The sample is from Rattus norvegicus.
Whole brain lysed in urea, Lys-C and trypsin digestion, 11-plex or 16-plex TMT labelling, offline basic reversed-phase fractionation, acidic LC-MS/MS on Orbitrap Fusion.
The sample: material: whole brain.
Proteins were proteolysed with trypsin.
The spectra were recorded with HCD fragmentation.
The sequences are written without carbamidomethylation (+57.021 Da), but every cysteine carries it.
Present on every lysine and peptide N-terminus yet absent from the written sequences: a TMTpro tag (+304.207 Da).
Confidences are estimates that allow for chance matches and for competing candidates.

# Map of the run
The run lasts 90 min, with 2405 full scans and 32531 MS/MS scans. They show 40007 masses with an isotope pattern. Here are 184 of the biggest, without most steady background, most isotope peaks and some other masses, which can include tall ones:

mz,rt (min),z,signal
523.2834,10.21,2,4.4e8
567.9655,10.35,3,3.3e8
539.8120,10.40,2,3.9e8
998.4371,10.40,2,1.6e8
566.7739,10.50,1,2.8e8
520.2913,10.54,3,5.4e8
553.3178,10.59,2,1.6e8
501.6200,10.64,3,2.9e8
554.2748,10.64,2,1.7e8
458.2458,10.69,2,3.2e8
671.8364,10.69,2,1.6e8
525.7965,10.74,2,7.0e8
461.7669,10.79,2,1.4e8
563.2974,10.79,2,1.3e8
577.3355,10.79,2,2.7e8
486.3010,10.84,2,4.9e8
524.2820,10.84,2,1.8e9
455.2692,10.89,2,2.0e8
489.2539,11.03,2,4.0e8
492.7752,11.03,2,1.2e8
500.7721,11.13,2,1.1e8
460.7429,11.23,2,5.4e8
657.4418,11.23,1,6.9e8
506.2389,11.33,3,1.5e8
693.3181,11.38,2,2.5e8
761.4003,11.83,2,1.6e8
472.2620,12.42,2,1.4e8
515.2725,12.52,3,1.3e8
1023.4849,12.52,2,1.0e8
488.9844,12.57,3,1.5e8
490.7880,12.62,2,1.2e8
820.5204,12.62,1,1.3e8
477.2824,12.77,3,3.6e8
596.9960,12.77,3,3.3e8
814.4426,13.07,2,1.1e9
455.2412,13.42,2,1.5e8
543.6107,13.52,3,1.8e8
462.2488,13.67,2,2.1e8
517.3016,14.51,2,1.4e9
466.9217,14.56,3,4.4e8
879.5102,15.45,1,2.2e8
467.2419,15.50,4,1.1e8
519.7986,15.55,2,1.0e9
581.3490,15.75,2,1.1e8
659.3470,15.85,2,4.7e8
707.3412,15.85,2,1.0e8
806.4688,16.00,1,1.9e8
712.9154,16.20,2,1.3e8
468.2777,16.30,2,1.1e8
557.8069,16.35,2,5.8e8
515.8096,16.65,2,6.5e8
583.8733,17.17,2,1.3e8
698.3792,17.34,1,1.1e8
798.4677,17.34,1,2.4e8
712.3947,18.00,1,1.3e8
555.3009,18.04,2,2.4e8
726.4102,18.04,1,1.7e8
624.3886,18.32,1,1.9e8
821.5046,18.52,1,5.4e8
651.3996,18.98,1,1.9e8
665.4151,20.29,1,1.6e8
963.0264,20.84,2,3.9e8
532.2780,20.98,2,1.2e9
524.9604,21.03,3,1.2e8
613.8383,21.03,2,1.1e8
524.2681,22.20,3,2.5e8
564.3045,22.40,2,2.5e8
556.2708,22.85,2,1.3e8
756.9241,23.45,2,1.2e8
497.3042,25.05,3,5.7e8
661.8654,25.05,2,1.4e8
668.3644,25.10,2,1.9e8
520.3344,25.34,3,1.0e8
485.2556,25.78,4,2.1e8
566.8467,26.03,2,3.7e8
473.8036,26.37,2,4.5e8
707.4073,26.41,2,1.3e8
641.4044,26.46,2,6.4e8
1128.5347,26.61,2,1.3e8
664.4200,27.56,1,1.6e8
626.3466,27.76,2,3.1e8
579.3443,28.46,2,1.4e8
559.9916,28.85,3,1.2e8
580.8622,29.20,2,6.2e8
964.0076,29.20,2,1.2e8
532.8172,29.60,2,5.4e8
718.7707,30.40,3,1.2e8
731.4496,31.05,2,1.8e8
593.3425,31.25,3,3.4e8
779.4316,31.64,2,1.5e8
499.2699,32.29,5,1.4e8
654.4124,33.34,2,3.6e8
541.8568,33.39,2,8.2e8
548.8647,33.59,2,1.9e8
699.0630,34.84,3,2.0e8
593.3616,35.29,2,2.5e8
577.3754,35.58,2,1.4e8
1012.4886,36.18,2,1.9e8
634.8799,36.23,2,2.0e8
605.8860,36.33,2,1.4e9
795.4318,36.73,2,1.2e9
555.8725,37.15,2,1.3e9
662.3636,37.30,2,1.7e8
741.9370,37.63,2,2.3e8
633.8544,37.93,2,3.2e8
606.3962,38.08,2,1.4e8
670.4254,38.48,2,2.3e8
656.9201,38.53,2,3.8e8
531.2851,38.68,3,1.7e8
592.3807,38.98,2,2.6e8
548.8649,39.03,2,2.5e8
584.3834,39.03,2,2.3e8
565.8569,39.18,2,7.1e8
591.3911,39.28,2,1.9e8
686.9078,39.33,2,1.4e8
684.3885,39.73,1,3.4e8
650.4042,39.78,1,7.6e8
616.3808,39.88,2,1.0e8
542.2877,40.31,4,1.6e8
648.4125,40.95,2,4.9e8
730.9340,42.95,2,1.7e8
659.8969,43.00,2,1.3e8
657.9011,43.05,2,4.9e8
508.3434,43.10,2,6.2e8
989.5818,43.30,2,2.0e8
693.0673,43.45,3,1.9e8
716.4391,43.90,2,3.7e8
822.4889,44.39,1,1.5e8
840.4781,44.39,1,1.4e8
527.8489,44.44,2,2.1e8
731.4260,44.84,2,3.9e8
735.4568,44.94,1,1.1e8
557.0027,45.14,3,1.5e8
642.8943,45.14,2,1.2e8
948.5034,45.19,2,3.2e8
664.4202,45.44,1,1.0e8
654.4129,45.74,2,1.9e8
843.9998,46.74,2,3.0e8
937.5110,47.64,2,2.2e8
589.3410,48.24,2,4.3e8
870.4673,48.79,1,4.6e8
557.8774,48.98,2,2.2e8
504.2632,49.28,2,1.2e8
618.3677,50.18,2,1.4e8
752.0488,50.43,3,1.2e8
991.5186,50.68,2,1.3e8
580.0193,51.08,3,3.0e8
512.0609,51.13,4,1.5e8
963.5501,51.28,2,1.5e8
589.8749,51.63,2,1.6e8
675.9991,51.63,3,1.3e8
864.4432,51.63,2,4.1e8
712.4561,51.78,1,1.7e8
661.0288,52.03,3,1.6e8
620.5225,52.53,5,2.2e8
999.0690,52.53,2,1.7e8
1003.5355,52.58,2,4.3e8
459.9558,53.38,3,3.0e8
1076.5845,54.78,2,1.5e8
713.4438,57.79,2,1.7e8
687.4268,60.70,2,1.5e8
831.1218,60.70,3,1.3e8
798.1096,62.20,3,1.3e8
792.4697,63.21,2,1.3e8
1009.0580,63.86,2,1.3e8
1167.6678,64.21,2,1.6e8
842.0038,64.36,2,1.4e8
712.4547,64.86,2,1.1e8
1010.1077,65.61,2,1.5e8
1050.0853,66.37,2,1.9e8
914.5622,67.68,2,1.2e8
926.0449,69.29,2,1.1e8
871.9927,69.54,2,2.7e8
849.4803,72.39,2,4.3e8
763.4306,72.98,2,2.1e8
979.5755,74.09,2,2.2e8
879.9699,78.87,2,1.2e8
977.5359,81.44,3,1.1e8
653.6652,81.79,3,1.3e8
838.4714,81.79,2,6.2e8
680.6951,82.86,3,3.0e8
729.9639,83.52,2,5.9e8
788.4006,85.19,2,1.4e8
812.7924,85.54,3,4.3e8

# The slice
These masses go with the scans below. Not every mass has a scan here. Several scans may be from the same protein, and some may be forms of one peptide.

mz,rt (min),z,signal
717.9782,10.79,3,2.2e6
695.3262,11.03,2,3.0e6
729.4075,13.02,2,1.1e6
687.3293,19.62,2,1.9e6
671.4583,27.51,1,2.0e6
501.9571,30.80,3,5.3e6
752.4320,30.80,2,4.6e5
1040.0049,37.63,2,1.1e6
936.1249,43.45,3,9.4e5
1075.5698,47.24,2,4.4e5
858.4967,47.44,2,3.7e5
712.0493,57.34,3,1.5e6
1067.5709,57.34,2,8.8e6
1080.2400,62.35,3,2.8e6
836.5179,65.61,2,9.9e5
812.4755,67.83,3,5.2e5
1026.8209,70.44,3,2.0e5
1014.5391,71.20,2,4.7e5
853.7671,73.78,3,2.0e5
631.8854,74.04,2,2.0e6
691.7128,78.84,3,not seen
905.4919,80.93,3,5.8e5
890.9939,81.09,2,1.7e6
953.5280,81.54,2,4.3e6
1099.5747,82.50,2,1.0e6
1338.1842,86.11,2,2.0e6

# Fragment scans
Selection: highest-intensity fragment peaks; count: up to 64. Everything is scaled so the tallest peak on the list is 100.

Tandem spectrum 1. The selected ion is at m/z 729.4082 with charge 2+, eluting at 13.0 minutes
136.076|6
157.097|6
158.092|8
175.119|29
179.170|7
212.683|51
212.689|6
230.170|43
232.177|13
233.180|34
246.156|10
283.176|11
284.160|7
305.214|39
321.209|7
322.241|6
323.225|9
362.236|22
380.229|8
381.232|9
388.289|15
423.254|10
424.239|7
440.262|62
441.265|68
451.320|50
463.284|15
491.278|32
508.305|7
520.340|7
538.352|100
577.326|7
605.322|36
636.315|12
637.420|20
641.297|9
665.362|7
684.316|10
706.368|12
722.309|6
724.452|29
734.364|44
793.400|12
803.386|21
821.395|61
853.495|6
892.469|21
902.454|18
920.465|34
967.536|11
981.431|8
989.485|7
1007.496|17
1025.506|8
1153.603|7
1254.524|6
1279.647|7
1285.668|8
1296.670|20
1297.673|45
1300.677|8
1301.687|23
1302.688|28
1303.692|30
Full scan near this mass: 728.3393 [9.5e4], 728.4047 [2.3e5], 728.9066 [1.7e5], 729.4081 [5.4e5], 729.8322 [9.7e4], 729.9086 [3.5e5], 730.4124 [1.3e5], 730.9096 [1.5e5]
Leading candidate: GENESVSK (confident)
Explained peaks: {"y(2)": 538.352, "b(5)": 821.395, "y(1)": 451.320, "b(4)": 734.364, "cleaved tag": 305.214, "b(3)": 605.322, "b(6)": 920.465, "b(2)": 491.278, "y(4)": 724.452, "b(1)": 362.236, "a(6)": 892.469, "b(5)-H2O": 803.386, "y(3)": 637.420, "b(6)-H2O": 902.454, "b(7)": 1007.496, "a(2)": 463.284, "a(5)": 793.400, "a(4)": 706.368, "y(6)": 967.536, "a(3)": 577.326, "b(7)-H2O": 989.485, "y(2)-H2O": 520.340, "y(5)": 853.495}

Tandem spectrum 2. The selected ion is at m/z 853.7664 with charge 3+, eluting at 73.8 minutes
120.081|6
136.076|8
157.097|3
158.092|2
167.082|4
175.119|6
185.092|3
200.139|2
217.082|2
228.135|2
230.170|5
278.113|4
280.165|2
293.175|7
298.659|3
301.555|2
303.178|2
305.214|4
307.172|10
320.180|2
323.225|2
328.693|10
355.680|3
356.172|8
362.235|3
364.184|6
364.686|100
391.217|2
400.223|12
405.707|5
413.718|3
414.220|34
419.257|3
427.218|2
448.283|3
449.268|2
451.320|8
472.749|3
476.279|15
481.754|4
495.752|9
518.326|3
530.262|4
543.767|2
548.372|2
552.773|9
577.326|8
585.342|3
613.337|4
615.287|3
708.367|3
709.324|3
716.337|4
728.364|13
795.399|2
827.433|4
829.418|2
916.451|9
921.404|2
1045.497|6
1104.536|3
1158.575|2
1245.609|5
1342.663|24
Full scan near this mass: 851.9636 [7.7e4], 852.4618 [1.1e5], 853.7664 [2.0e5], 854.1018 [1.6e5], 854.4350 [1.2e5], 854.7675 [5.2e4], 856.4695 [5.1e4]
Leading candidate: GNHDVYNIPSLESITNYYR (confident)
Explained peaks: {"b(4)++": 364.686, "b(5)++": 414.220, "y(11)": 1342.663, "b(2)": 476.279, "b(4)": 728.364, "b(3)++": 307.172, "b(7)++": 552.773, "b(6)++": 495.752, "y(7)": 916.451, "Imm-Y": 136.076, "b(4)-NH3++": 356.172, "y(1)": 175.119, "y(8)": 1045.497, "b(5)-NH3++": 405.707, "y(10)": 1245.609, "y(5)": 716.337, "b(5)": 827.433, "b(3)": 613.337, "cleaved tag": 305.214, "internal-YN": 278.113, "internal-PS-H2O": 167.082, "b(3)-NH3++": 298.659, "b(4)-H2O++": 355.680, "b(1)": 362.235, "a(2)": 448.283, "b(7)": 1104.536, "a(3)": 585.342, "internal-PS": 185.092, "internal-PS-CO": 157.097, "y(4)": 615.287, "internal-PSLE": 427.218, "y(6)": 829.418, "y(9)": 1158.575, "internal-ES": 217.082, "internal-NI": 228.135, "b(7)-H2O++": 543.767, "y(1)-NH3": 158.092, "internal-NI-CO": 200.139}

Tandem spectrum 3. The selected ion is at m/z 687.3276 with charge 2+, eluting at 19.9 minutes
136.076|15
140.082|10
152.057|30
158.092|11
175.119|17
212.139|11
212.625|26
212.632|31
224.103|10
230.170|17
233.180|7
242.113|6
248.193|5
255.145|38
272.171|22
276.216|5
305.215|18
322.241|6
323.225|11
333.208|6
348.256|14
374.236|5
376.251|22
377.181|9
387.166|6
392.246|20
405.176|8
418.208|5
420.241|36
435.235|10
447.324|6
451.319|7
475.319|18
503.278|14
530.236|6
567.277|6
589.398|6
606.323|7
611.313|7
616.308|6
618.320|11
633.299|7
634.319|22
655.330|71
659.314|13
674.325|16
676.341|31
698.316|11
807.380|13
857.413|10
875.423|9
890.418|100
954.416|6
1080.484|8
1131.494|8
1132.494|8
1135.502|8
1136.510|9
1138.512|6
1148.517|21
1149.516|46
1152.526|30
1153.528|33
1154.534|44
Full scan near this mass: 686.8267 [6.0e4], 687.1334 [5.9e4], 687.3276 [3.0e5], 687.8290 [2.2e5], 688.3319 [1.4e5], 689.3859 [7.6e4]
Leading candidate: DM(ox)MPGSYPR (confident)
Explained peaks: {"y(8)-CH4SO": 890.418, "p-CH4SO++": 655.330, "y(2)-NH3": 255.145, "b(1)": 420.241, "y(6)": 676.341, "y(2)": 272.171, "b(3)-CH4SO": 634.319, "a(1)": 392.246, "cleaved tag": 305.215, "y(1)": 175.119, "Imm-Y": 136.076, "b(2)-CH4SO": 503.278, "y(6)-NH3": 659.314, "y(7)": 807.380, "y(1)-NH3": 158.092, "b(3)": 698.316, "y(3)": 435.235, "internal-PGS-H2O": 224.103, "b(6)-CH4SO": 875.423, "internal-PGSY": 405.176, "b(2)": 567.277, "internal-PGS": 242.113, "y(8)": 954.416, "y(3)-NH3": 418.208}

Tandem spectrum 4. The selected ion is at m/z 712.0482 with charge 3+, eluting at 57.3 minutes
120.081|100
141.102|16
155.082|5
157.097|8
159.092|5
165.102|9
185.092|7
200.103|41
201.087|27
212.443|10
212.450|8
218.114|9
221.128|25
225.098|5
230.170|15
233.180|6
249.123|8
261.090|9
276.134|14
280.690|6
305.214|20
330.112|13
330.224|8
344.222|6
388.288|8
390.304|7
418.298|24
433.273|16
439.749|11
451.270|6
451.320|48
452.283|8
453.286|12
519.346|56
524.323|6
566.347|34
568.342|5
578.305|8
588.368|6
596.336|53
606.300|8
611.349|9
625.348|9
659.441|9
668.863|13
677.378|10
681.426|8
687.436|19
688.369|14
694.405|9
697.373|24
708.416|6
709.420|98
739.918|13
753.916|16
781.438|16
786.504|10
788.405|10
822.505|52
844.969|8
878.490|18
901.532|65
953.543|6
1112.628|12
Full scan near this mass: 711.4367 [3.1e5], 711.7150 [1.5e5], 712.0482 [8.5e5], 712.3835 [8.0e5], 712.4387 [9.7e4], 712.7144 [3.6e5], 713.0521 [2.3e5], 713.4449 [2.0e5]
Leading candidate: GAYLLMESSPSQDK (confident)
Explained peaks: {"b(4)": 709.420, "b(3)": 596.336, "b(5)": 822.505, "y(1)": 451.320, "y(2)": 566.347, "cleaved tag": 305.214, "y(5)": 878.490, "b(2)": 433.273, "y(4)": 781.438, "y(5)++": 439.749, "y(3)-NH3": 677.378, "y(3)": 694.405, "a(4)": 681.426, "b(6)": 953.543, "a(3)": 568.342}

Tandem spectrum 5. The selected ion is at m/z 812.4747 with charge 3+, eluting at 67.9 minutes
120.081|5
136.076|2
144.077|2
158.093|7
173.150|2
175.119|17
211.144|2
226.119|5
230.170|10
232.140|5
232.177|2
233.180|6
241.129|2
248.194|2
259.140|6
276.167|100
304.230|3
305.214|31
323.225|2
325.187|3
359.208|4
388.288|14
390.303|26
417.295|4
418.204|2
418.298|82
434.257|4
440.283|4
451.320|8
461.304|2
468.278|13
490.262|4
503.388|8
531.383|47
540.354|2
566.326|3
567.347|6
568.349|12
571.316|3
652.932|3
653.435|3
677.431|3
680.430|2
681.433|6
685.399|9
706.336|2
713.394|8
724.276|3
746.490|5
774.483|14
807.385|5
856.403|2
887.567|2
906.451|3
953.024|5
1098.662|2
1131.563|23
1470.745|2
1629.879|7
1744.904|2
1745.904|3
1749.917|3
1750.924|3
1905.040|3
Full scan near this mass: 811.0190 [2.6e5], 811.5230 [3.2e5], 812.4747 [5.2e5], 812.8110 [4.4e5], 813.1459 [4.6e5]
Leading candidate: LLPPFKPQVTSEVDTR (confident)
Explained peaks: {"y(2)": 276.167, "b(1)": 418.298, "b(2)": 531.383, "cleaved tag": 305.214, "a(1)": 390.303, "y(10)": 1131.563, "y(1)": 175.119, "internal-PPFK": 774.483, "a(2)": 503.388, "y(1)-NH3": 158.093, "y(2)-NH3": 259.140, "y(7)": 807.385, "y(14)++": 953.024, "internal-PQ": 226.119, "Imm-F": 120.081, "y(4)": 490.262, "y(8)": 906.451, "y(14)": 1905.040, "b(6)++ M+1": 653.435, "internal-PQV": 325.187, "internal-PFK": 677.431, "b(6)++": 652.932, "internal-LP": 211.144, "y(6)": 706.336}

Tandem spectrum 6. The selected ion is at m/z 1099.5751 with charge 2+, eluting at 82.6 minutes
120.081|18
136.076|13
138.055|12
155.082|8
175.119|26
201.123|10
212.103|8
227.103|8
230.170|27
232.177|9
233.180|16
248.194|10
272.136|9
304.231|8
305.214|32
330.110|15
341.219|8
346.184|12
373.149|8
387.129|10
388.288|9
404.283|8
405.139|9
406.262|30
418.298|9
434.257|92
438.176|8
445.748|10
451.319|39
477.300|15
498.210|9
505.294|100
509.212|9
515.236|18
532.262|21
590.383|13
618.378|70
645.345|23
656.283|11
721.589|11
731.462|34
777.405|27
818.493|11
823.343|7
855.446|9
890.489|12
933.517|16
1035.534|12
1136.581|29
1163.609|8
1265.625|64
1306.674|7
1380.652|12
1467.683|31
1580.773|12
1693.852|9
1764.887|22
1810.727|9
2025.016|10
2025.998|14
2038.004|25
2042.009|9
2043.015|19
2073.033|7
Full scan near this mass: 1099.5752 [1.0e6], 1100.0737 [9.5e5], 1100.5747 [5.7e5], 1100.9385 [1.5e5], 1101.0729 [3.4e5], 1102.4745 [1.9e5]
Leading candidate: EALLSDETYNIIWGNR (confident)
Explained peaks: {"b(2)": 505.294, "b(1)": 434.257, "b(3)": 618.378, "y(10)": 1265.625, "b(4)": 731.462, "cleaved tag": 305.214, "y(12)": 1467.683, "a(1)": 406.262, "y(9)": 1136.581, "y(1)": 175.119, "y(5)": 645.345, "y(15)": 1764.887, "y(4)": 532.262, "y(4)-NH3": 515.236, "b(6)": 933.517, "a(2)": 477.300, "a(3)": 590.383, "Imm-Y": 136.076, "y(13)": 1580.773, "y(8)": 1035.534, "y(11)": 1380.652, "y(3)": 346.184, "b(5)": 818.493, "internal-LS": 201.123, "y(2)-NH3": 272.136, "y(7)-NH3": 855.446, "y(14)": 1693.852, "internal-NII": 341.219, "b(8)": 1163.609}

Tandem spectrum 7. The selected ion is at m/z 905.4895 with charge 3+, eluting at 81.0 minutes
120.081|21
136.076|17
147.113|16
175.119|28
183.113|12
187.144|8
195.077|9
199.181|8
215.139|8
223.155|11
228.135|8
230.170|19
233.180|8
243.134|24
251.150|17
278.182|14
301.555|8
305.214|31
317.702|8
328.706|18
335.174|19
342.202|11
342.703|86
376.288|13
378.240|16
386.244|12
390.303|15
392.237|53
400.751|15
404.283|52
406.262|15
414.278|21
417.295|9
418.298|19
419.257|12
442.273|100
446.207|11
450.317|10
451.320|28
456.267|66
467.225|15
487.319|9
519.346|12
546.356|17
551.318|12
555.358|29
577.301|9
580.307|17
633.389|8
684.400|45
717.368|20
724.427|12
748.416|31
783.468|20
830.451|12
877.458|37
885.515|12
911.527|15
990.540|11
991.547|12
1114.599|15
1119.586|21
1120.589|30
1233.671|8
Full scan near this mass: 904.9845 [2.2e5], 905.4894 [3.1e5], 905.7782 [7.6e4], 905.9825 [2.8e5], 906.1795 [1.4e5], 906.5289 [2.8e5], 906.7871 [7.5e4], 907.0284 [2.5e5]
Leading candidate: HIEVQILGDQYGNILHLYER (confident)
Explained peaks: {"b(1)": 442.273, "b(3)++": 342.703, "b(5)++": 456.267, "b(4)++": 392.237, "b(3)": 684.400, "b(13)-H2O++": 877.458, "cleaved tag": 305.214, "b(2)": 555.358, "y(1)": 175.119, "internal-IE": 243.134, "a(1)": 414.278, "y(5)": 717.368, "b(4)": 783.468, "internal-LH": 251.150, "Imm-Y": 136.076, "y(4)": 580.307, "y(3)": 467.225, "b(5)": 911.527, "y(9)": 1114.599, "b(2)++": 278.182, "y(6)": 830.451, "b(15)-H2O++": 990.540, "internal-IEV": 342.202, "internal-LH-CO": 223.155, "internal-IE-CO": 215.139, "internal-VQ": 228.135}

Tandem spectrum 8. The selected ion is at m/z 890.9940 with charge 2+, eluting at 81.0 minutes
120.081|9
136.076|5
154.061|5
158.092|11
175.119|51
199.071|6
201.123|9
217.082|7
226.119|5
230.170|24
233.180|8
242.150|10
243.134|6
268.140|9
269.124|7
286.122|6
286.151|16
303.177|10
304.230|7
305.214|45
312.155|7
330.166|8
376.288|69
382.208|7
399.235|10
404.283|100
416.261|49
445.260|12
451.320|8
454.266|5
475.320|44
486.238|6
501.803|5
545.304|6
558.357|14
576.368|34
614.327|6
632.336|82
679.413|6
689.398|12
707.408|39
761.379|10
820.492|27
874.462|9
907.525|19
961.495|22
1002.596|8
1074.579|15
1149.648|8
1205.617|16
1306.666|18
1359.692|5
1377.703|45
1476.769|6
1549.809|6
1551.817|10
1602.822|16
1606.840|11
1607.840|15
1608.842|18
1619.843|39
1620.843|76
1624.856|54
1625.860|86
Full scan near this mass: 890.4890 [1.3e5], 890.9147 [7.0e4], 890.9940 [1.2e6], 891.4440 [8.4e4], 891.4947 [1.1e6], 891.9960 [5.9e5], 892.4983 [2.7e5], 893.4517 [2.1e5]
Leading candidate: VATMLSLESELQR (confident)
Explained peaks: {"b(1)": 404.283, "y(5)": 632.336, "a(1)": 376.288, "y(1)": 175.119, "y(3)": 416.261, "y(12)": 1377.703, "cleaved tag": 305.214, "b(2)": 475.320, "b(4)": 707.408, "b(3)": 576.368, "b(5)": 820.492, "y(8)": 961.495, "b(6)": 907.525, "y(11)": 1306.666, "y(10)": 1205.617, "y(2)-NH3": 286.151, "y(9)": 1074.579, "b(3)-H2O": 558.357, "b(4)-H2O": 689.398, "y(1)-NH3": 158.092, "internal-LQ": 242.150, "y(3)-NH3": 399.235, "y(2)": 303.177, "y(6)": 761.379, "internal-LS": 201.123, "y(7)": 874.462, "b(8)": 1149.648, "internal-SLE": 330.166, "b(7)-H2O": 1002.596, "internal-SLE-H2O": 312.155, "internal-ES": 217.082, "internal-LE": 243.134, "internal-ES-H2O": 199.071, "y(5)-H2O": 614.327, "y(4)": 545.304, "a(4)": 679.413, "y(12)-H2O": 1359.692}

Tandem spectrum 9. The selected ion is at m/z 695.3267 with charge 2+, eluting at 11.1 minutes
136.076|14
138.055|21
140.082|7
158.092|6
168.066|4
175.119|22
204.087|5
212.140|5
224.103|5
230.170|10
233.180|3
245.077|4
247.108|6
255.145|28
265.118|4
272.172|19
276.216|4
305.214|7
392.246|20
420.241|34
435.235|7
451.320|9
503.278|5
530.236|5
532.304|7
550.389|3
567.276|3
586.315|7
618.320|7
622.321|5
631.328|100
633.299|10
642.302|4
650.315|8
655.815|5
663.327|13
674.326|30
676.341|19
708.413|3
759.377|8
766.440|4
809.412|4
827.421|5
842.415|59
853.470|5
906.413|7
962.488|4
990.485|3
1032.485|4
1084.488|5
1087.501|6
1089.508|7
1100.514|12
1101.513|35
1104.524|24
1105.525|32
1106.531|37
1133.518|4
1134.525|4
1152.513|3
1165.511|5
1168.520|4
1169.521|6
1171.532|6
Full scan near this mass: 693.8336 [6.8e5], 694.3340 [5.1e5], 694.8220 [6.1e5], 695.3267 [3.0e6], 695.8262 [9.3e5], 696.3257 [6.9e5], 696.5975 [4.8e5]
Relative to scan 3, this peptide measures about 16.00 Da heavier. Recurring here: that scan's b(1), b(2), y(1), y(2), y(3) and y(6).
Leading candidate: DM(ox)M(ox)PGSYPR (confident)
Explained peaks: {"b(1)": 420.241, "y(2)-NH3": 255.145, "y(1)": 175.119, "a(1)": 392.246, "y(6)": 676.341, "y(2)": 272.172, "Imm-Y": 136.076, "p-CH4SO++": 663.327, "y(7)-CH4SO": 759.377, "b(3)-CH4SO": 650.315, "y(8)-CH4SO": 906.413, "y(3)": 435.235, "cleaved tag": 305.214, "y(1)-NH3": 158.092, "b(2)-CH4SO": 503.278, "b(2)": 567.276}

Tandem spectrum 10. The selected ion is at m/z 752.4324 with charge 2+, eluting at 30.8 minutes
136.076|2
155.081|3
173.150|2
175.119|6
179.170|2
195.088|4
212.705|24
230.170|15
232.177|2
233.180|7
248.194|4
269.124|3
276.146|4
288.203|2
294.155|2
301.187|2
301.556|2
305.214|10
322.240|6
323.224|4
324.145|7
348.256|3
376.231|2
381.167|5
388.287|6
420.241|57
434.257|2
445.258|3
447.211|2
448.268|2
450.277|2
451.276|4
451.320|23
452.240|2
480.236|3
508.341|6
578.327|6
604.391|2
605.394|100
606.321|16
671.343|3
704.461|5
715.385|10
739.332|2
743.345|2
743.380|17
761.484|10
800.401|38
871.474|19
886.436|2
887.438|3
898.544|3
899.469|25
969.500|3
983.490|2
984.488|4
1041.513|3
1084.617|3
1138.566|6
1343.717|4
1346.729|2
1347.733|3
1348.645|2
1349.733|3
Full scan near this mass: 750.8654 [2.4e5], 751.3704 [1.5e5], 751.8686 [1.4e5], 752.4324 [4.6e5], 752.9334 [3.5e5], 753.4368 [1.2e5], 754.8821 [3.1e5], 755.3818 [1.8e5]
Leading candidate: DWHGVPGK (confident)
Explained peaks: {"y(3)": 605.394, "b(1)": 420.241, "b(4)": 800.401, "b(5)": 899.469, "y(1)": 451.320, "a(5)": 871.474, "b(3)": 743.380, "b(2)": 606.321, "a(3)": 715.385, "y(5)": 761.484, "cleaved tag": 305.214, "internal-WH": 324.145, "y(2)": 508.341, "a(2)": 578.327, "y(4)": 704.461, "internal-WHG": 381.167, "internal-HG": 195.088, "internal-PG": 155.081, "y(7)": 1084.617, "y(6)": 898.544, "internal-WHGV": 480.236, "internal-HGV": 294.155}

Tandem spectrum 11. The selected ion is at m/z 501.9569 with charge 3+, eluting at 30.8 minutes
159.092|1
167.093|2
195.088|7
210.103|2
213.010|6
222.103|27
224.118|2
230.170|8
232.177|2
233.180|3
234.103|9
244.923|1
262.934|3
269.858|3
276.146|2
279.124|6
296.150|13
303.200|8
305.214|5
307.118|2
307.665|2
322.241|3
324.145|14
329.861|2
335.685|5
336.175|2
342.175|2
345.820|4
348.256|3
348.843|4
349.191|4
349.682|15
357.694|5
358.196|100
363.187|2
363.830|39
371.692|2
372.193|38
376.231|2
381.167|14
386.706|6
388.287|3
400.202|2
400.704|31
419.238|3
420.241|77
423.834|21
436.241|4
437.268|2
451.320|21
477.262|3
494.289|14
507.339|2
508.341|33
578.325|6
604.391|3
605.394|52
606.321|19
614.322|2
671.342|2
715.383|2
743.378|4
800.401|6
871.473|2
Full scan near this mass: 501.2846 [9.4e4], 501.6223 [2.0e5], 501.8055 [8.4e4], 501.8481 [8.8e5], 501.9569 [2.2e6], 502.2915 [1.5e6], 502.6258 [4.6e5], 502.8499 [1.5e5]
The same neutral mass as scan 10, at another charge and at about the same time. Recurring here: scan 10's b(1), b(2), b(3), b(4), y(1), y(2) and y(3).
Leading candidate: DWHGVPGK (confident)
Explained peaks: {"b(1)": 420.241, "y(3)": 605.394, "b(3)++": 372.193, "y(2)": 508.341, "b(4)++": 400.704, "y(1)": 451.320, "b(2)": 606.321, "internal-WH": 324.145, "internal-WHG": 381.167, "internal-WH-CO": 296.150, "y(3)++": 303.200, "internal-HG": 195.088, "b(4)": 800.401, "a(2)": 578.325, "cleaved tag": 305.214, "b(3)": 743.378, "a(3)": 715.383, "internal-HG-CO": 167.093, "b(3)-H2O++": 363.187, "Imm-W": 159.092}

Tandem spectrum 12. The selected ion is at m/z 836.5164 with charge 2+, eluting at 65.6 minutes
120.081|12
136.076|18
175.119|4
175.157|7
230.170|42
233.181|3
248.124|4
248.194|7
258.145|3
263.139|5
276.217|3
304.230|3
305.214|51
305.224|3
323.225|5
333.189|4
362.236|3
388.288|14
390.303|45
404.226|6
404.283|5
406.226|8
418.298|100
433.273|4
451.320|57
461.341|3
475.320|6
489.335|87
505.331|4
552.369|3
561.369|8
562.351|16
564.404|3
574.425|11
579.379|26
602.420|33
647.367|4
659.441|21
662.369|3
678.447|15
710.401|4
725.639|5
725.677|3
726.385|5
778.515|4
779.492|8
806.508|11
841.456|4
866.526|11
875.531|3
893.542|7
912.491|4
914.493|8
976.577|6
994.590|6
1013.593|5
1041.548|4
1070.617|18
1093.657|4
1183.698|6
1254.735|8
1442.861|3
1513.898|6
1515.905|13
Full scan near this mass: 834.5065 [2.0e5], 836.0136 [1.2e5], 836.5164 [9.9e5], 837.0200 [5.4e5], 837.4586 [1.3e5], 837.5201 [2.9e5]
Leading candidate: LAIGFSTVQK (confident)
Explained peaks: {"b(1)": 418.298, "b(2)": 489.335, "y(1)": 451.320, "cleaved tag": 305.214, "a(1)": 390.303, "b(3)": 602.420, "y(2)": 579.379, "b(4)": 659.441, "y(7)": 1070.617, "y(2)-NH3": 562.351, "y(3)": 678.447, "Imm-F": 120.081, "a(3)": 574.425, "y(5)": 866.526, "b(5)": 806.508, "y(9)": 1254.735, "y(2)-H2O": 561.369, "y(4)": 779.492, "b(6)": 893.542, "b(7)-H2O": 976.577, "b(7)": 994.590, "y(8)": 1183.698, "y(6)": 1013.593, "a(5)": 778.515, "b(8)": 1093.657, "a(2)": 461.341, "b(6)-H2O": 875.531}

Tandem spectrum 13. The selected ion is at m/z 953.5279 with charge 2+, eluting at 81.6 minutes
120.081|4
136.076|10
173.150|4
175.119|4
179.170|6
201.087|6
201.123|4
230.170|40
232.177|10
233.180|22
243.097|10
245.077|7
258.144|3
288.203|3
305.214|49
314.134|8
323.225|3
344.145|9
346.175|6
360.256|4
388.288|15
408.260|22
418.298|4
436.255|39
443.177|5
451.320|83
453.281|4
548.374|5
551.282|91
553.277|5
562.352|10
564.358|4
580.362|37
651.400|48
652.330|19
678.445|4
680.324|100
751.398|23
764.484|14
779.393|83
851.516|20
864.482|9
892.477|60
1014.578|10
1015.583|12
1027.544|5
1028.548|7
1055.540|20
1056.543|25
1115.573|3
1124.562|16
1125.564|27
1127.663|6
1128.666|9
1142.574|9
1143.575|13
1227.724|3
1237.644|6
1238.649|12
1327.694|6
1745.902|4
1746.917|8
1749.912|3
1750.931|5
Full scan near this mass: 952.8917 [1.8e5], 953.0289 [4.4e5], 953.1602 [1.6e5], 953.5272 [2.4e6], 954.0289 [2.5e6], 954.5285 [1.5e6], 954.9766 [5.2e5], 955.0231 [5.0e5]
Leading candidate: MDEVLYSIAEK (confident)
Explained peaks: {"b(3)": 680.324, "b(2)": 551.282, "b(4)": 779.393, "y(1)": 451.320, "b(5)": 892.477, "cleaved tag": 305.214, "y(3)": 651.400, "b(1)": 436.255, "y(2)": 580.362, "b(6) M+1": 1056.543, "a(4)": 751.398, "a(1)": 408.260, "b(6)": 1055.540, "y(5)": 851.516, "a(3)": 652.330, "b(7)-H2O": 1124.562, "y(4)": 764.484, "y(6) M+1": 1015.583, "Imm-Y": 136.076, "y(6)": 1014.578, "y(2)-H2O": 562.352, "a(5)": 864.482, "b(7)": 1142.574, "internal-DEV": 344.145, "internal-DE": 245.077, "y(7)": 1127.663, "internal-AE": 201.087, "b(8)-H2O": 1237.644, "a(6)": 1027.544, "internal-SI": 201.123}

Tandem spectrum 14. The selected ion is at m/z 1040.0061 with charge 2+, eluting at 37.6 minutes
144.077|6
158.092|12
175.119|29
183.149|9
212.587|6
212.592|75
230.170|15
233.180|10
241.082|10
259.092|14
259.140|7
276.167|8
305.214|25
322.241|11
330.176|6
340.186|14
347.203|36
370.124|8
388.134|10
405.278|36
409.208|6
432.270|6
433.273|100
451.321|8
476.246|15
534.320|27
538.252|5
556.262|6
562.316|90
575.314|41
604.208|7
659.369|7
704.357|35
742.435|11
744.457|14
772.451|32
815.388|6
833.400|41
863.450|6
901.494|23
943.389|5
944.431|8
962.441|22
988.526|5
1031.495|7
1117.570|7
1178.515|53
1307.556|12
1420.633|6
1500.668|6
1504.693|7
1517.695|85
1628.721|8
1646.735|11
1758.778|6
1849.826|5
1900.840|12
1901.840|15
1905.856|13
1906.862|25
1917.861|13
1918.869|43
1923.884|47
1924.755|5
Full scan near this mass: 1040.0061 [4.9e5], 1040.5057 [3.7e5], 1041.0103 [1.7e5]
Leading candidate: QEPIESEEEEVEATR (confident)
Explained peaks: {"b(1)": 433.273, "b(2)": 562.316, "y(13)": 1517.695, "y(10)": 1178.515, "y(7)": 833.400, "y(5)": 575.314, "a(1)": 405.278, "y(3)": 347.203, "y(6)": 704.357, "b(4)": 772.451, "y(1)": 175.119, "a(2)": 534.320, "cleaved tag": 305.214, "b(5)": 901.494, "y(8)": 962.441, "y(4)": 476.246, "a(4)": 744.457, "internal-EE": 259.092, "internal-EPI": 340.186, "y(1)-NH3": 158.092, "y(11)": 1307.556, "y(14)": 1646.735, "internal-EEE": 388.134, "internal-EE-H2O": 241.082, "y(14)-H2O": 1628.721, "y(8)-H2O": 944.431, "y(2)": 276.167, "internal-EEE-H2O": 370.124, "b(7)": 1117.570, "b(3)": 659.369, "p-NH3++": 1031.495, "y(2)-NH3": 259.140, "b(10)": 1504.693, "internal-PIESE": 556.262, "y(13)-NH3": 1500.668, "y(12)": 1420.633, "y(7)-H2O": 815.388, "y(3)-NH3": 330.176, "b(6)": 988.526}

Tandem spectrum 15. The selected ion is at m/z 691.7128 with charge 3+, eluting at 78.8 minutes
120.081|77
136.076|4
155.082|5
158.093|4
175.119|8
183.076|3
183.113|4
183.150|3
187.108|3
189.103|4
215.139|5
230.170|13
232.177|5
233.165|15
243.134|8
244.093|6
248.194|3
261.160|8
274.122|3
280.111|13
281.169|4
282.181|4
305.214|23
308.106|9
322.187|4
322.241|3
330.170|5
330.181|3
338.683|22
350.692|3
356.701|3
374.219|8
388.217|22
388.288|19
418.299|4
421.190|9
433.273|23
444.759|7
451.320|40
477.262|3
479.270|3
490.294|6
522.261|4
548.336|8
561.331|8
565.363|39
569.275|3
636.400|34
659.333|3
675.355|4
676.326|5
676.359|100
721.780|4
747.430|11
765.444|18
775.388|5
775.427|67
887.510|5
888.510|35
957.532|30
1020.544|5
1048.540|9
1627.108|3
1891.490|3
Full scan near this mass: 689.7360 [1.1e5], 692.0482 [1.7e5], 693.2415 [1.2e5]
Leading candidate: QQDVLCFLEANK (confident)
Explained peaks: {"b(3)": 676.359, "Imm-F": 120.081, "b(4)": 775.427, "y(1)": 451.320, "y(2)": 565.363, "b(5)": 888.510, "y(3)": 636.400, "cleaved tag": 305.214, "b(1)": 433.273, "y(4)": 765.444, "internal-FL-CO": 233.165, "internal-CF-CO": 280.111, "y(4)-H2O": 747.430, "internal-CF": 308.106, "b(6)": 1048.540, "internal-LCF": 421.190, "internal-LE": 243.134, "y(2)-NH3": 548.336, "y(4)-H2O++": 374.219, "internal-FL": 261.160, "b(2)": 561.331, "internal-QD": 244.093, "a(6)": 1020.544, "internal-LE-CO": 215.139, "internal-LC": 274.122, "b(3)-NH3": 659.333}

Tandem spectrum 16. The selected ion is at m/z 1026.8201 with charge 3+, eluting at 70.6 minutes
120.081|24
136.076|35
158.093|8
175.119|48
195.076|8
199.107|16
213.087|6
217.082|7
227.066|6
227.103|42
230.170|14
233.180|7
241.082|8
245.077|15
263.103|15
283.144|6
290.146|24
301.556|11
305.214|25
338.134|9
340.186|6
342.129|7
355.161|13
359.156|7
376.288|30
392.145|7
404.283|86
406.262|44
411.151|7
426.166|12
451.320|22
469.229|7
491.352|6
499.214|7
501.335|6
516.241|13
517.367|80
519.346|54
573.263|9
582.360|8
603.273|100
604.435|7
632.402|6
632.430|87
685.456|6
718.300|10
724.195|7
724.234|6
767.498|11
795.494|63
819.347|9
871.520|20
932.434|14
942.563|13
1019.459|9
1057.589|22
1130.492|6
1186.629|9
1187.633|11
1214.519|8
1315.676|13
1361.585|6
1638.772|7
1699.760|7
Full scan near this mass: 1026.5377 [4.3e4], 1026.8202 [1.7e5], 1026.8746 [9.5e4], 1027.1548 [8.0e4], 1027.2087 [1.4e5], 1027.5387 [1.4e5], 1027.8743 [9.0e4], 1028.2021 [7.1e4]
Leading candidate: TILYFDEEPELEM(ox)ESLTDSPEDR (confident)
Explained peaks: {"y(5)": 603.273, "b(3)": 632.430, "b(4)": 795.494, "b(2)": 519.346, "y(1)": 175.119, "b(1)": 406.262, "internal-EP": 227.103, "Imm-Y": 136.076, "cleaved tag": 305.214, "y(2)": 290.146, "Imm-F": 120.081, "b(6)": 1057.589, "internal-EP-CO": 199.107, "internal-FD": 263.103, "internal-DE": 245.077, "y(8)": 932.434, "b(5)": 942.563, "b(8)": 1315.676, "y(4)": 516.241, "internal-YFD": 426.166, "b(7) M+1": 1187.633, "a(4)": 767.498, "y(6)": 718.300, "b(7)": 1186.629, "y(7)": 819.347, "y(9)": 1019.459, "y(1)-NH3": 158.093, "internal-ES": 217.082, "y(15)-CH4SO": 1699.760, "internal-EPEL": 469.229, "a(3)": 604.435, "internal-PED": 342.129, "internal-FDE": 392.145, "y(4)-NH3": 499.214, "b(2)-H2O": 501.335, "internal-DE-H2O": 227.066, "internal-PEL": 340.186, "y(10)-H2O": 1130.492, "a(2)": 491.352}

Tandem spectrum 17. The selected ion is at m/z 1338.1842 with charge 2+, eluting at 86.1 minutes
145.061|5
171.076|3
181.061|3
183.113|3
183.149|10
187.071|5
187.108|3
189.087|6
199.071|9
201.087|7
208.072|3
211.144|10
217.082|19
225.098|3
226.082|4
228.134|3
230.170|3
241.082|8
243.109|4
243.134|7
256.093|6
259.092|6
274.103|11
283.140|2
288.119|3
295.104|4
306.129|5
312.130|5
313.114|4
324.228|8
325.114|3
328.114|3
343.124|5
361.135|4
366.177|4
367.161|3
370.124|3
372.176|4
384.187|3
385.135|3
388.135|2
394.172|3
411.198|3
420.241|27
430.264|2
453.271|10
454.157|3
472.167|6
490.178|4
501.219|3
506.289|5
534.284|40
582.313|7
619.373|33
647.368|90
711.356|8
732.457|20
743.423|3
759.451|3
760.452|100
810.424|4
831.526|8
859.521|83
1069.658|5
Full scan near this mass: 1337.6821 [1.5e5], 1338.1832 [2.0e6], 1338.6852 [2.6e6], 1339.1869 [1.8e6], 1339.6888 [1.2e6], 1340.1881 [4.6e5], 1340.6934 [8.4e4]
Leading candidate: DNLIVPILEEEVQNSVSGESEA (fairly confident)
Explained peaks: {"b(4)": 760.452, "b(3)": 647.368, "b(5)": 859.521, "b(2)": 534.284, "a(3)": 619.373, "b(1)": 420.241, "a(4)": 732.457, "internal-ES": 217.082, "internal-SGE": 274.103, "internal-PILE": 453.271, "internal-PI-CO": 183.149, "internal-PI": 211.144, "internal-ES-H2O": 199.071, "internal-PILEEE": 711.356, "internal-EE-H2O": 241.082, "a(5)": 831.526, "internal-PIL": 324.228, "y(2)-H2O": 201.087, "internal-PILEE": 582.313, "internal-LE": 243.134, "internal-EE": 259.092, "internal-ES-CO": 189.087, "internal-SGE-H2O": 256.093, "internal-SG": 145.061, "internal-GE": 187.071, "b(7)": 1069.658, "a(2)": 506.289, "y(3)": 306.129, "internal-QN": 243.109, "internal-SGES": 361.135, "internal-LEE": 372.176, "y(3)-H2O": 288.119, "internal-NL": 228.134, "internal-EEE-H2O": 370.124, "b(4)-NH3": 743.423, "internal-LEEE": 501.219, "internal-SV": 187.108, "internal-EEE": 388.135}

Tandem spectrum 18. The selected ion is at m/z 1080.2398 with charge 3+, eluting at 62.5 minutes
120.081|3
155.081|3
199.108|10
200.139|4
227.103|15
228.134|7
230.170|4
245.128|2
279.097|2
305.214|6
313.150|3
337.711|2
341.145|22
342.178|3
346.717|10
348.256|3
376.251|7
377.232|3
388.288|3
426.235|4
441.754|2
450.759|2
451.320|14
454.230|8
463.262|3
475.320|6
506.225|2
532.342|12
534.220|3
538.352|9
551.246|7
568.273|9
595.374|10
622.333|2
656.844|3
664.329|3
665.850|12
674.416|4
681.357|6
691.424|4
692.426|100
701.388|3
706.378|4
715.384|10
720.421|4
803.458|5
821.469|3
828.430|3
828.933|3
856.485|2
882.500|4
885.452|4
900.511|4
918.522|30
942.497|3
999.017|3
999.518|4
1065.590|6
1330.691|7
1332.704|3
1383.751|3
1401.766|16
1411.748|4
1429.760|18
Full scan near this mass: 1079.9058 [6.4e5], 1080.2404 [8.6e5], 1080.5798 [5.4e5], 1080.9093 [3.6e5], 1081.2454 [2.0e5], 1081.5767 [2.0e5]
Leading candidate: AVGSM(ox)PTAGSAGSVPENLNLFPEPGSK (fairly confident)
Explained peaks: {"y(4)": 692.426, "y(6)": 918.522, "internal-PEN": 341.145, "b(14)-CH4SO": 1429.760, "internal-PE": 227.103, "y(1)": 451.320, "b(3)": 532.342, "internal-PT": 199.108, "y(3)": 595.374, "y(4)++": 346.717, "y(2)": 538.352, "internal-PENLN": 568.273, "internal-PENL": 454.230, "internal-NL": 228.134, "b(1)": 376.251, "b(13)-CH4SO": 1330.691, "y(7)": 1065.590, "b(2)": 475.320, "internal-PENLNL": 681.357, "cleaved tag": 305.214, "y(5)-H2O": 803.458, "internal-NL-CO": 200.139, "y(6)-H2O": 900.511, "y(4)-H2O": 674.416, "Imm-F": 120.081, "y(5)": 821.469, "internal-NLN": 342.178, "internal-PG": 155.081, "a(1)": 348.256, "y(6)-H2O++": 450.759, "y(4)-H2O++": 337.711, "internal-FP": 245.128}

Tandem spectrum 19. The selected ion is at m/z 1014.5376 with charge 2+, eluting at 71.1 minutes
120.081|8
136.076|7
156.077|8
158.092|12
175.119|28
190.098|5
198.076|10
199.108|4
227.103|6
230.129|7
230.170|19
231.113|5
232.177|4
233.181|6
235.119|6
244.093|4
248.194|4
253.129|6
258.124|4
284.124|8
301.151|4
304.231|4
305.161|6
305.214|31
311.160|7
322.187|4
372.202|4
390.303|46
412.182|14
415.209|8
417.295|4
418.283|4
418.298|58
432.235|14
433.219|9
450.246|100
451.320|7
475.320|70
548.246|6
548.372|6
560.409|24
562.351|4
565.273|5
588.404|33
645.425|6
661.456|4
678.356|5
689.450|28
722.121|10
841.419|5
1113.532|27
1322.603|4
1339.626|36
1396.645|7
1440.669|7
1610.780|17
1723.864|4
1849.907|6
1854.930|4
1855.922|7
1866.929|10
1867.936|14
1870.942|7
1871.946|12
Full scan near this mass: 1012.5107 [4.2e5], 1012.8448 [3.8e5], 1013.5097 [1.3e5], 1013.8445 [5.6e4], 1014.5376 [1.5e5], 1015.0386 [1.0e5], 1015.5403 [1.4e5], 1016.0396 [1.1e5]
Leading candidate: LGITPEGQSYLDQFR (confident)
Explained peaks: {"y(3)": 450.246, "b(2)": 475.320, "b(1)": 418.298, "a(1)": 390.303, "y(11)": 1339.626, "b(3)": 588.404, "cleaved tag": 305.214, "b(4)": 689.450, "y(1)": 175.119, "y(9)": 1113.532, "a(3)": 560.409, "y(14)": 1610.780, "y(3)-H2O": 432.235, "internal-PEGQ": 412.182, "y(1)-NH3": 158.092, "y(3)-NH3": 433.219, "Imm-F": 120.081, "internal-PEG": 284.124, "y(12)": 1440.669, "Imm-Y": 136.076, "internal-PE": 227.103, "y(4)-NH3": 548.246, "y(2)-NH3": 305.161, "y(4)": 565.273, "y(5)": 678.356, "y(6)": 841.419, "y(2)": 322.187, "internal-DQ": 244.093, "y(11)-NH3": 1322.603, "internal-TP": 199.108, "a(4)": 661.456}

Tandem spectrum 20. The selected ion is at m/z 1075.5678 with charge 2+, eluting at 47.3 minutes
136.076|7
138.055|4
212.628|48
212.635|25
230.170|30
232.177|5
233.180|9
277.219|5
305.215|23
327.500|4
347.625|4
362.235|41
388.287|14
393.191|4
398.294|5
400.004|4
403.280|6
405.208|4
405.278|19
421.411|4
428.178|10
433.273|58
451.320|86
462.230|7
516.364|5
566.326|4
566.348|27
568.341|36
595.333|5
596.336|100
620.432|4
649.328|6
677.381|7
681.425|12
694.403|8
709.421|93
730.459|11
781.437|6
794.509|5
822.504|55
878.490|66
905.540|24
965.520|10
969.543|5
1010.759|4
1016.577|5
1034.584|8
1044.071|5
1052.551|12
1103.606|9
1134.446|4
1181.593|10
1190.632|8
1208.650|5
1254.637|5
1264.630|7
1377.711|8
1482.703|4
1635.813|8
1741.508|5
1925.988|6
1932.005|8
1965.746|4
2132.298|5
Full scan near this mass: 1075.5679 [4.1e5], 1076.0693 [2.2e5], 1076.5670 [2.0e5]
Compared with scan 4, the neutral mass is about 16.00 Da heavier. The peaks in common include that scan's b(3), b(4), b(5), y(1), y(2), y(3), y(4) and y(5). Shifted by that mass: scan 4's b(6) to 969.543.
Leading candidate: GAYLLM(ox)ESSPSQDK (confident)
Explained peaks: {"b(3)": 596.336, "b(4)": 709.421, "y(1)": 451.320, "y(5)": 878.490, "b(2)": 433.273, "b(5)": 822.504, "b(1)": 362.235, "a(3)": 568.341, "y(2)": 566.348, "b(6)-CH4SO": 905.540, "cleaved tag": 305.215, "a(2)": 405.278, "a(4)": 681.425, "y(7)": 1052.551, "internal-PSQD": 428.178, "y(6)": 965.520, "y(8)": 1181.593, "b(7)-CH4SO": 1034.584, "y(10)-CH4SO": 1377.711, "y(3)": 694.403, "b(13)-CH4SO": 1635.813, "Imm-Y": 136.076, "y(3)-NH3": 677.381, "y(9)-CH4SO": 1264.630, "y(4)": 781.437, "b(6)": 969.543, "a(5)": 794.509, "b(9)-CH4SO": 1208.650, "b(9)-H2O": 1254.637}

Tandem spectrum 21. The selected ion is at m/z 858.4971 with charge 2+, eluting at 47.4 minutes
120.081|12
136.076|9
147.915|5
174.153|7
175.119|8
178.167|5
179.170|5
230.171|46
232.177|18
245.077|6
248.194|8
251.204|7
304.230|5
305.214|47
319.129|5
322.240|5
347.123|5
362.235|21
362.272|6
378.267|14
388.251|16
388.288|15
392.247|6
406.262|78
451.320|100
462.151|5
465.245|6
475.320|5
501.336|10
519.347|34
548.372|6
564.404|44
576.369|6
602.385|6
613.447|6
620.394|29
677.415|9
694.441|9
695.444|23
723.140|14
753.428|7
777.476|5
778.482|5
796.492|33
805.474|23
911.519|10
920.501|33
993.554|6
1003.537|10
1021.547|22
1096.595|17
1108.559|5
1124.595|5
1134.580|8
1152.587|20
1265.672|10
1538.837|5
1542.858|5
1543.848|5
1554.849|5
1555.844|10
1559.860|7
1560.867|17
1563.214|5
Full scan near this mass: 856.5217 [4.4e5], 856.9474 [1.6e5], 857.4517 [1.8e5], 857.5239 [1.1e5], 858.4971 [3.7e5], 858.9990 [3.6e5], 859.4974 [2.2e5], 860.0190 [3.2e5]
Leading candidate: TLTGQDTMLK (confident)
Explained peaks: {"y(1)": 451.320, "b(1)": 406.262, "cleaved tag": 305.214, "y(2)": 564.404, "b(2)": 519.347, "y(4)": 796.492, "b(6)": 920.501, "b(3)": 620.394, "b(5)": 805.474, "y(3)": 695.444, "b(7)": 1021.547, "b(8)": 1152.587, "y(7)": 1096.595, "a(1)": 378.267, "b(2)-H2O": 501.336, "y(5)": 911.519, "b(7)-H2O": 1003.537, "b(9)": 1265.672, "b(4)": 677.415, "b(8)-H2O": 1134.580, "a(7)": 993.554, "b(3)-H2O": 602.385, "a(8)": 1124.595, "y(4)-H2O": 778.482, "a(5)": 777.476}

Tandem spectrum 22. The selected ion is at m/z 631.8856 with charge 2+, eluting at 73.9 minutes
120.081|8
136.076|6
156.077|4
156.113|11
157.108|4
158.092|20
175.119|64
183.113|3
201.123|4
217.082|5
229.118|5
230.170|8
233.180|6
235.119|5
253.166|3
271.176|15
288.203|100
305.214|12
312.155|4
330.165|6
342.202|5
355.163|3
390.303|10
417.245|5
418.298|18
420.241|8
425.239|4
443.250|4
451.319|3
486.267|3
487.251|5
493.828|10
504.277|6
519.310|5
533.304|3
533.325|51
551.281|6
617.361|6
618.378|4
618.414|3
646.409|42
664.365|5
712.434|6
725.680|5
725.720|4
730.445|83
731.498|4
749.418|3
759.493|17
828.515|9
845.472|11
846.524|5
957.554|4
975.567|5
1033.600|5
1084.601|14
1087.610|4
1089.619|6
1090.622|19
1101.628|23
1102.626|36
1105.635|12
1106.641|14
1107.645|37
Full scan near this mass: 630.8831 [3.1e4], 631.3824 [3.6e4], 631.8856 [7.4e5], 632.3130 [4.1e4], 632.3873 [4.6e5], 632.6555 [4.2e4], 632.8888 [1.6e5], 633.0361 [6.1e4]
Leading candidate: LDLISELR (confident)
Explained peaks: {"y(2)": 288.203, "y(6)": 730.445, "y(1)": 175.119, "b(2)": 533.325, "b(3)": 646.409, "y(1)-NH3": 158.092, "b(1)": 418.298, "b(4)": 759.493, "y(2)-NH3": 271.176, "cleaved tag": 305.214, "y(7)": 845.472, "a(1)": 390.303, "b(5)-H2O": 828.515, "y(4)": 504.277, "y(6)-H2O": 712.434, "internal-ISE": 330.165, "y(5)": 617.361, "b(6)": 975.567, "b(5)": 846.524, "internal-DLI": 342.202, "internal-DL": 229.118, "internal-SE": 217.082, "y(4)-NH3": 487.251, "y(3)": 417.245, "y(1)-H2O": 157.108, "internal-IS": 201.123, "b(6)-H2O": 957.554, "a(4)": 731.498, "internal-LISE": 443.250, "internal-ISE-H2O": 312.155, "a(3)": 618.414, "internal-IS-H2O": 183.113, "y(4)-H2O": 486.267}

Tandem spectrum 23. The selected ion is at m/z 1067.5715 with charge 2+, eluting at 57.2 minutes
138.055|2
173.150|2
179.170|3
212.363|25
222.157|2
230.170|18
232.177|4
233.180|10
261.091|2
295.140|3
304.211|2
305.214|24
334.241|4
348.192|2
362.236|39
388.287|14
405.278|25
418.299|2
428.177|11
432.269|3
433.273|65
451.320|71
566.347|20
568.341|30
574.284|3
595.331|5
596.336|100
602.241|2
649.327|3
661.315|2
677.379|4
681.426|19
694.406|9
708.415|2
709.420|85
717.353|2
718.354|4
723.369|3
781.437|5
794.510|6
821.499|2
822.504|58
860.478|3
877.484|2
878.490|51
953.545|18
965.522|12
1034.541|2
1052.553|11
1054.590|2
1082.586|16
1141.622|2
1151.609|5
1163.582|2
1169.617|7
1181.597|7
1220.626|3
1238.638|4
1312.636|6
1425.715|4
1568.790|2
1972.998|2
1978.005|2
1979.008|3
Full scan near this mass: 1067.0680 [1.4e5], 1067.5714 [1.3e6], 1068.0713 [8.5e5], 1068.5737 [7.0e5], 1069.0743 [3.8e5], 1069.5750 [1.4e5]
Same neutral mass as scan 4, in a different charge state and at about the same time. The peaks in common include that scan's b(4), b(5), b(6), y(1), y(2), y(3), y(4) and y(5).
Leading candidate: GAYLLMESSPSQDK (confident)
Explained peaks: {"b(3)": 596.336, "b(4)": 709.420, "y(1)": 451.320, "b(2)": 433.273, "b(5)": 822.504, "y(5)": 878.490, "b(1)": 362.236, "a(3)": 568.341, "a(2)": 405.278, "cleaved tag": 305.214, "y(2)": 566.347, "a(4)": 681.426, "b(6)": 953.545, "b(7)": 1082.586, "y(6)": 965.522, "y(7)": 1052.553, "internal-PSQD": 428.177, "y(3)": 694.406, "y(8)": 1181.597, "b(8)": 1169.617, "y(9)": 1312.636, "a(5)": 794.510, "b(8)-H2O": 1151.609, "y(4)": 781.437, "b(9)-H2O": 1238.638, "a(1)": 334.241, "y(10)": 1425.715, "y(3)-NH3": 677.379, "y(5)-H2O": 860.478, "internal-AYL": 348.192, "a(8)": 1141.622, "internal-ME": 261.091, "y(8)-H2O": 1163.582, "a(7)": 1054.590, "y(7)-H2O": 1034.541, "b(12)": 1568.790}

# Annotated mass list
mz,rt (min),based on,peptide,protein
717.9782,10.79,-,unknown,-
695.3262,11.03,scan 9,DM(ox)M(ox)PGSYPR,Ndufb8
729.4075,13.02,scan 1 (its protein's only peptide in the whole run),GENESVSK,Usp33 (rests on one peptide)
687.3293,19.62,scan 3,DM(ox)MPGSYPR,Ndufb8
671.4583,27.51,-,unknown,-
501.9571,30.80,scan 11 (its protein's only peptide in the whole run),DWHGVPGK,Vtn (rests on one peptide)
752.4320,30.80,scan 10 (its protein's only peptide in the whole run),DWHGVPGK,Vtn (rests on one peptide)
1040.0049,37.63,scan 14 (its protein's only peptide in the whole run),QEPIESEEEEVEATR,Hdac4 (rests on one peptide)
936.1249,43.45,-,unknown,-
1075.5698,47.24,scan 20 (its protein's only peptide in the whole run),GAYLLM(ox)ESSPSQDK,Mgll (rests on one peptide)
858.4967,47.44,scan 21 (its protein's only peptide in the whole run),TLTGQDTMLK,Kctd13 (rests on one peptide)
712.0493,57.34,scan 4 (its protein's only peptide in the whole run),GAYLLMESSPSQDK,Mgll (rests on one peptide)
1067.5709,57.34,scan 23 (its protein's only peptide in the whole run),GAYLLMESSPSQDK,Mgll (rests on one peptide)
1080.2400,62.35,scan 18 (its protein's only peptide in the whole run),AVGSM(ox)PTAGSAGSVPENLNLFPEPGSK,Smap2 (rests on one peptide)
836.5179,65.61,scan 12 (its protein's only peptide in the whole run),LAIGFSTVQK,Nrxn1 (rests on one peptide)
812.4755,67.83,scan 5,LLPPFKPQVTSEVDTR,Akt2
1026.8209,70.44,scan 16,TILYFDEEPELEM(ox)ESLTDSPEDR,Pclo
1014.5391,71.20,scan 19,LGITPEGQSYLDQFR,Washc4
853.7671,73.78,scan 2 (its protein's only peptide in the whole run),GNHDVYNIPSLESITNYYR,Tmem62 (rests on one peptide)
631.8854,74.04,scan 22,LDLISELR,Washc4
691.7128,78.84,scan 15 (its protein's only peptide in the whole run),QQDVLCFLEANK,Sh3bgrl (rests on one peptide)
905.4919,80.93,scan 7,HIEVQILGDQYGNILHLYER,Pc
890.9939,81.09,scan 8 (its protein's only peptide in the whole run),VATMLSLESELQR,Kif5a (rests on one peptide)
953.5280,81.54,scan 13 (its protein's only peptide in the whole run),MDEVLYSIAEK,Txnl4a (rests on one peptide)
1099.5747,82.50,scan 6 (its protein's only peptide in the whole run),EALLSDETYNIIWGNR,Tmem68 (rests on one peptide)
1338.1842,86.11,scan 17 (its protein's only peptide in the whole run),DNLIVPILEEEVQNSVSGESEA,Mob4 (rests on one peptide)

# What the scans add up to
- Scans 19 and 22: 2 peptides of WASH complex subunit 4 (Washc4, A0ABK0LHS6). These scans cover residues 587-594 and 899-913 of its 1188 residues.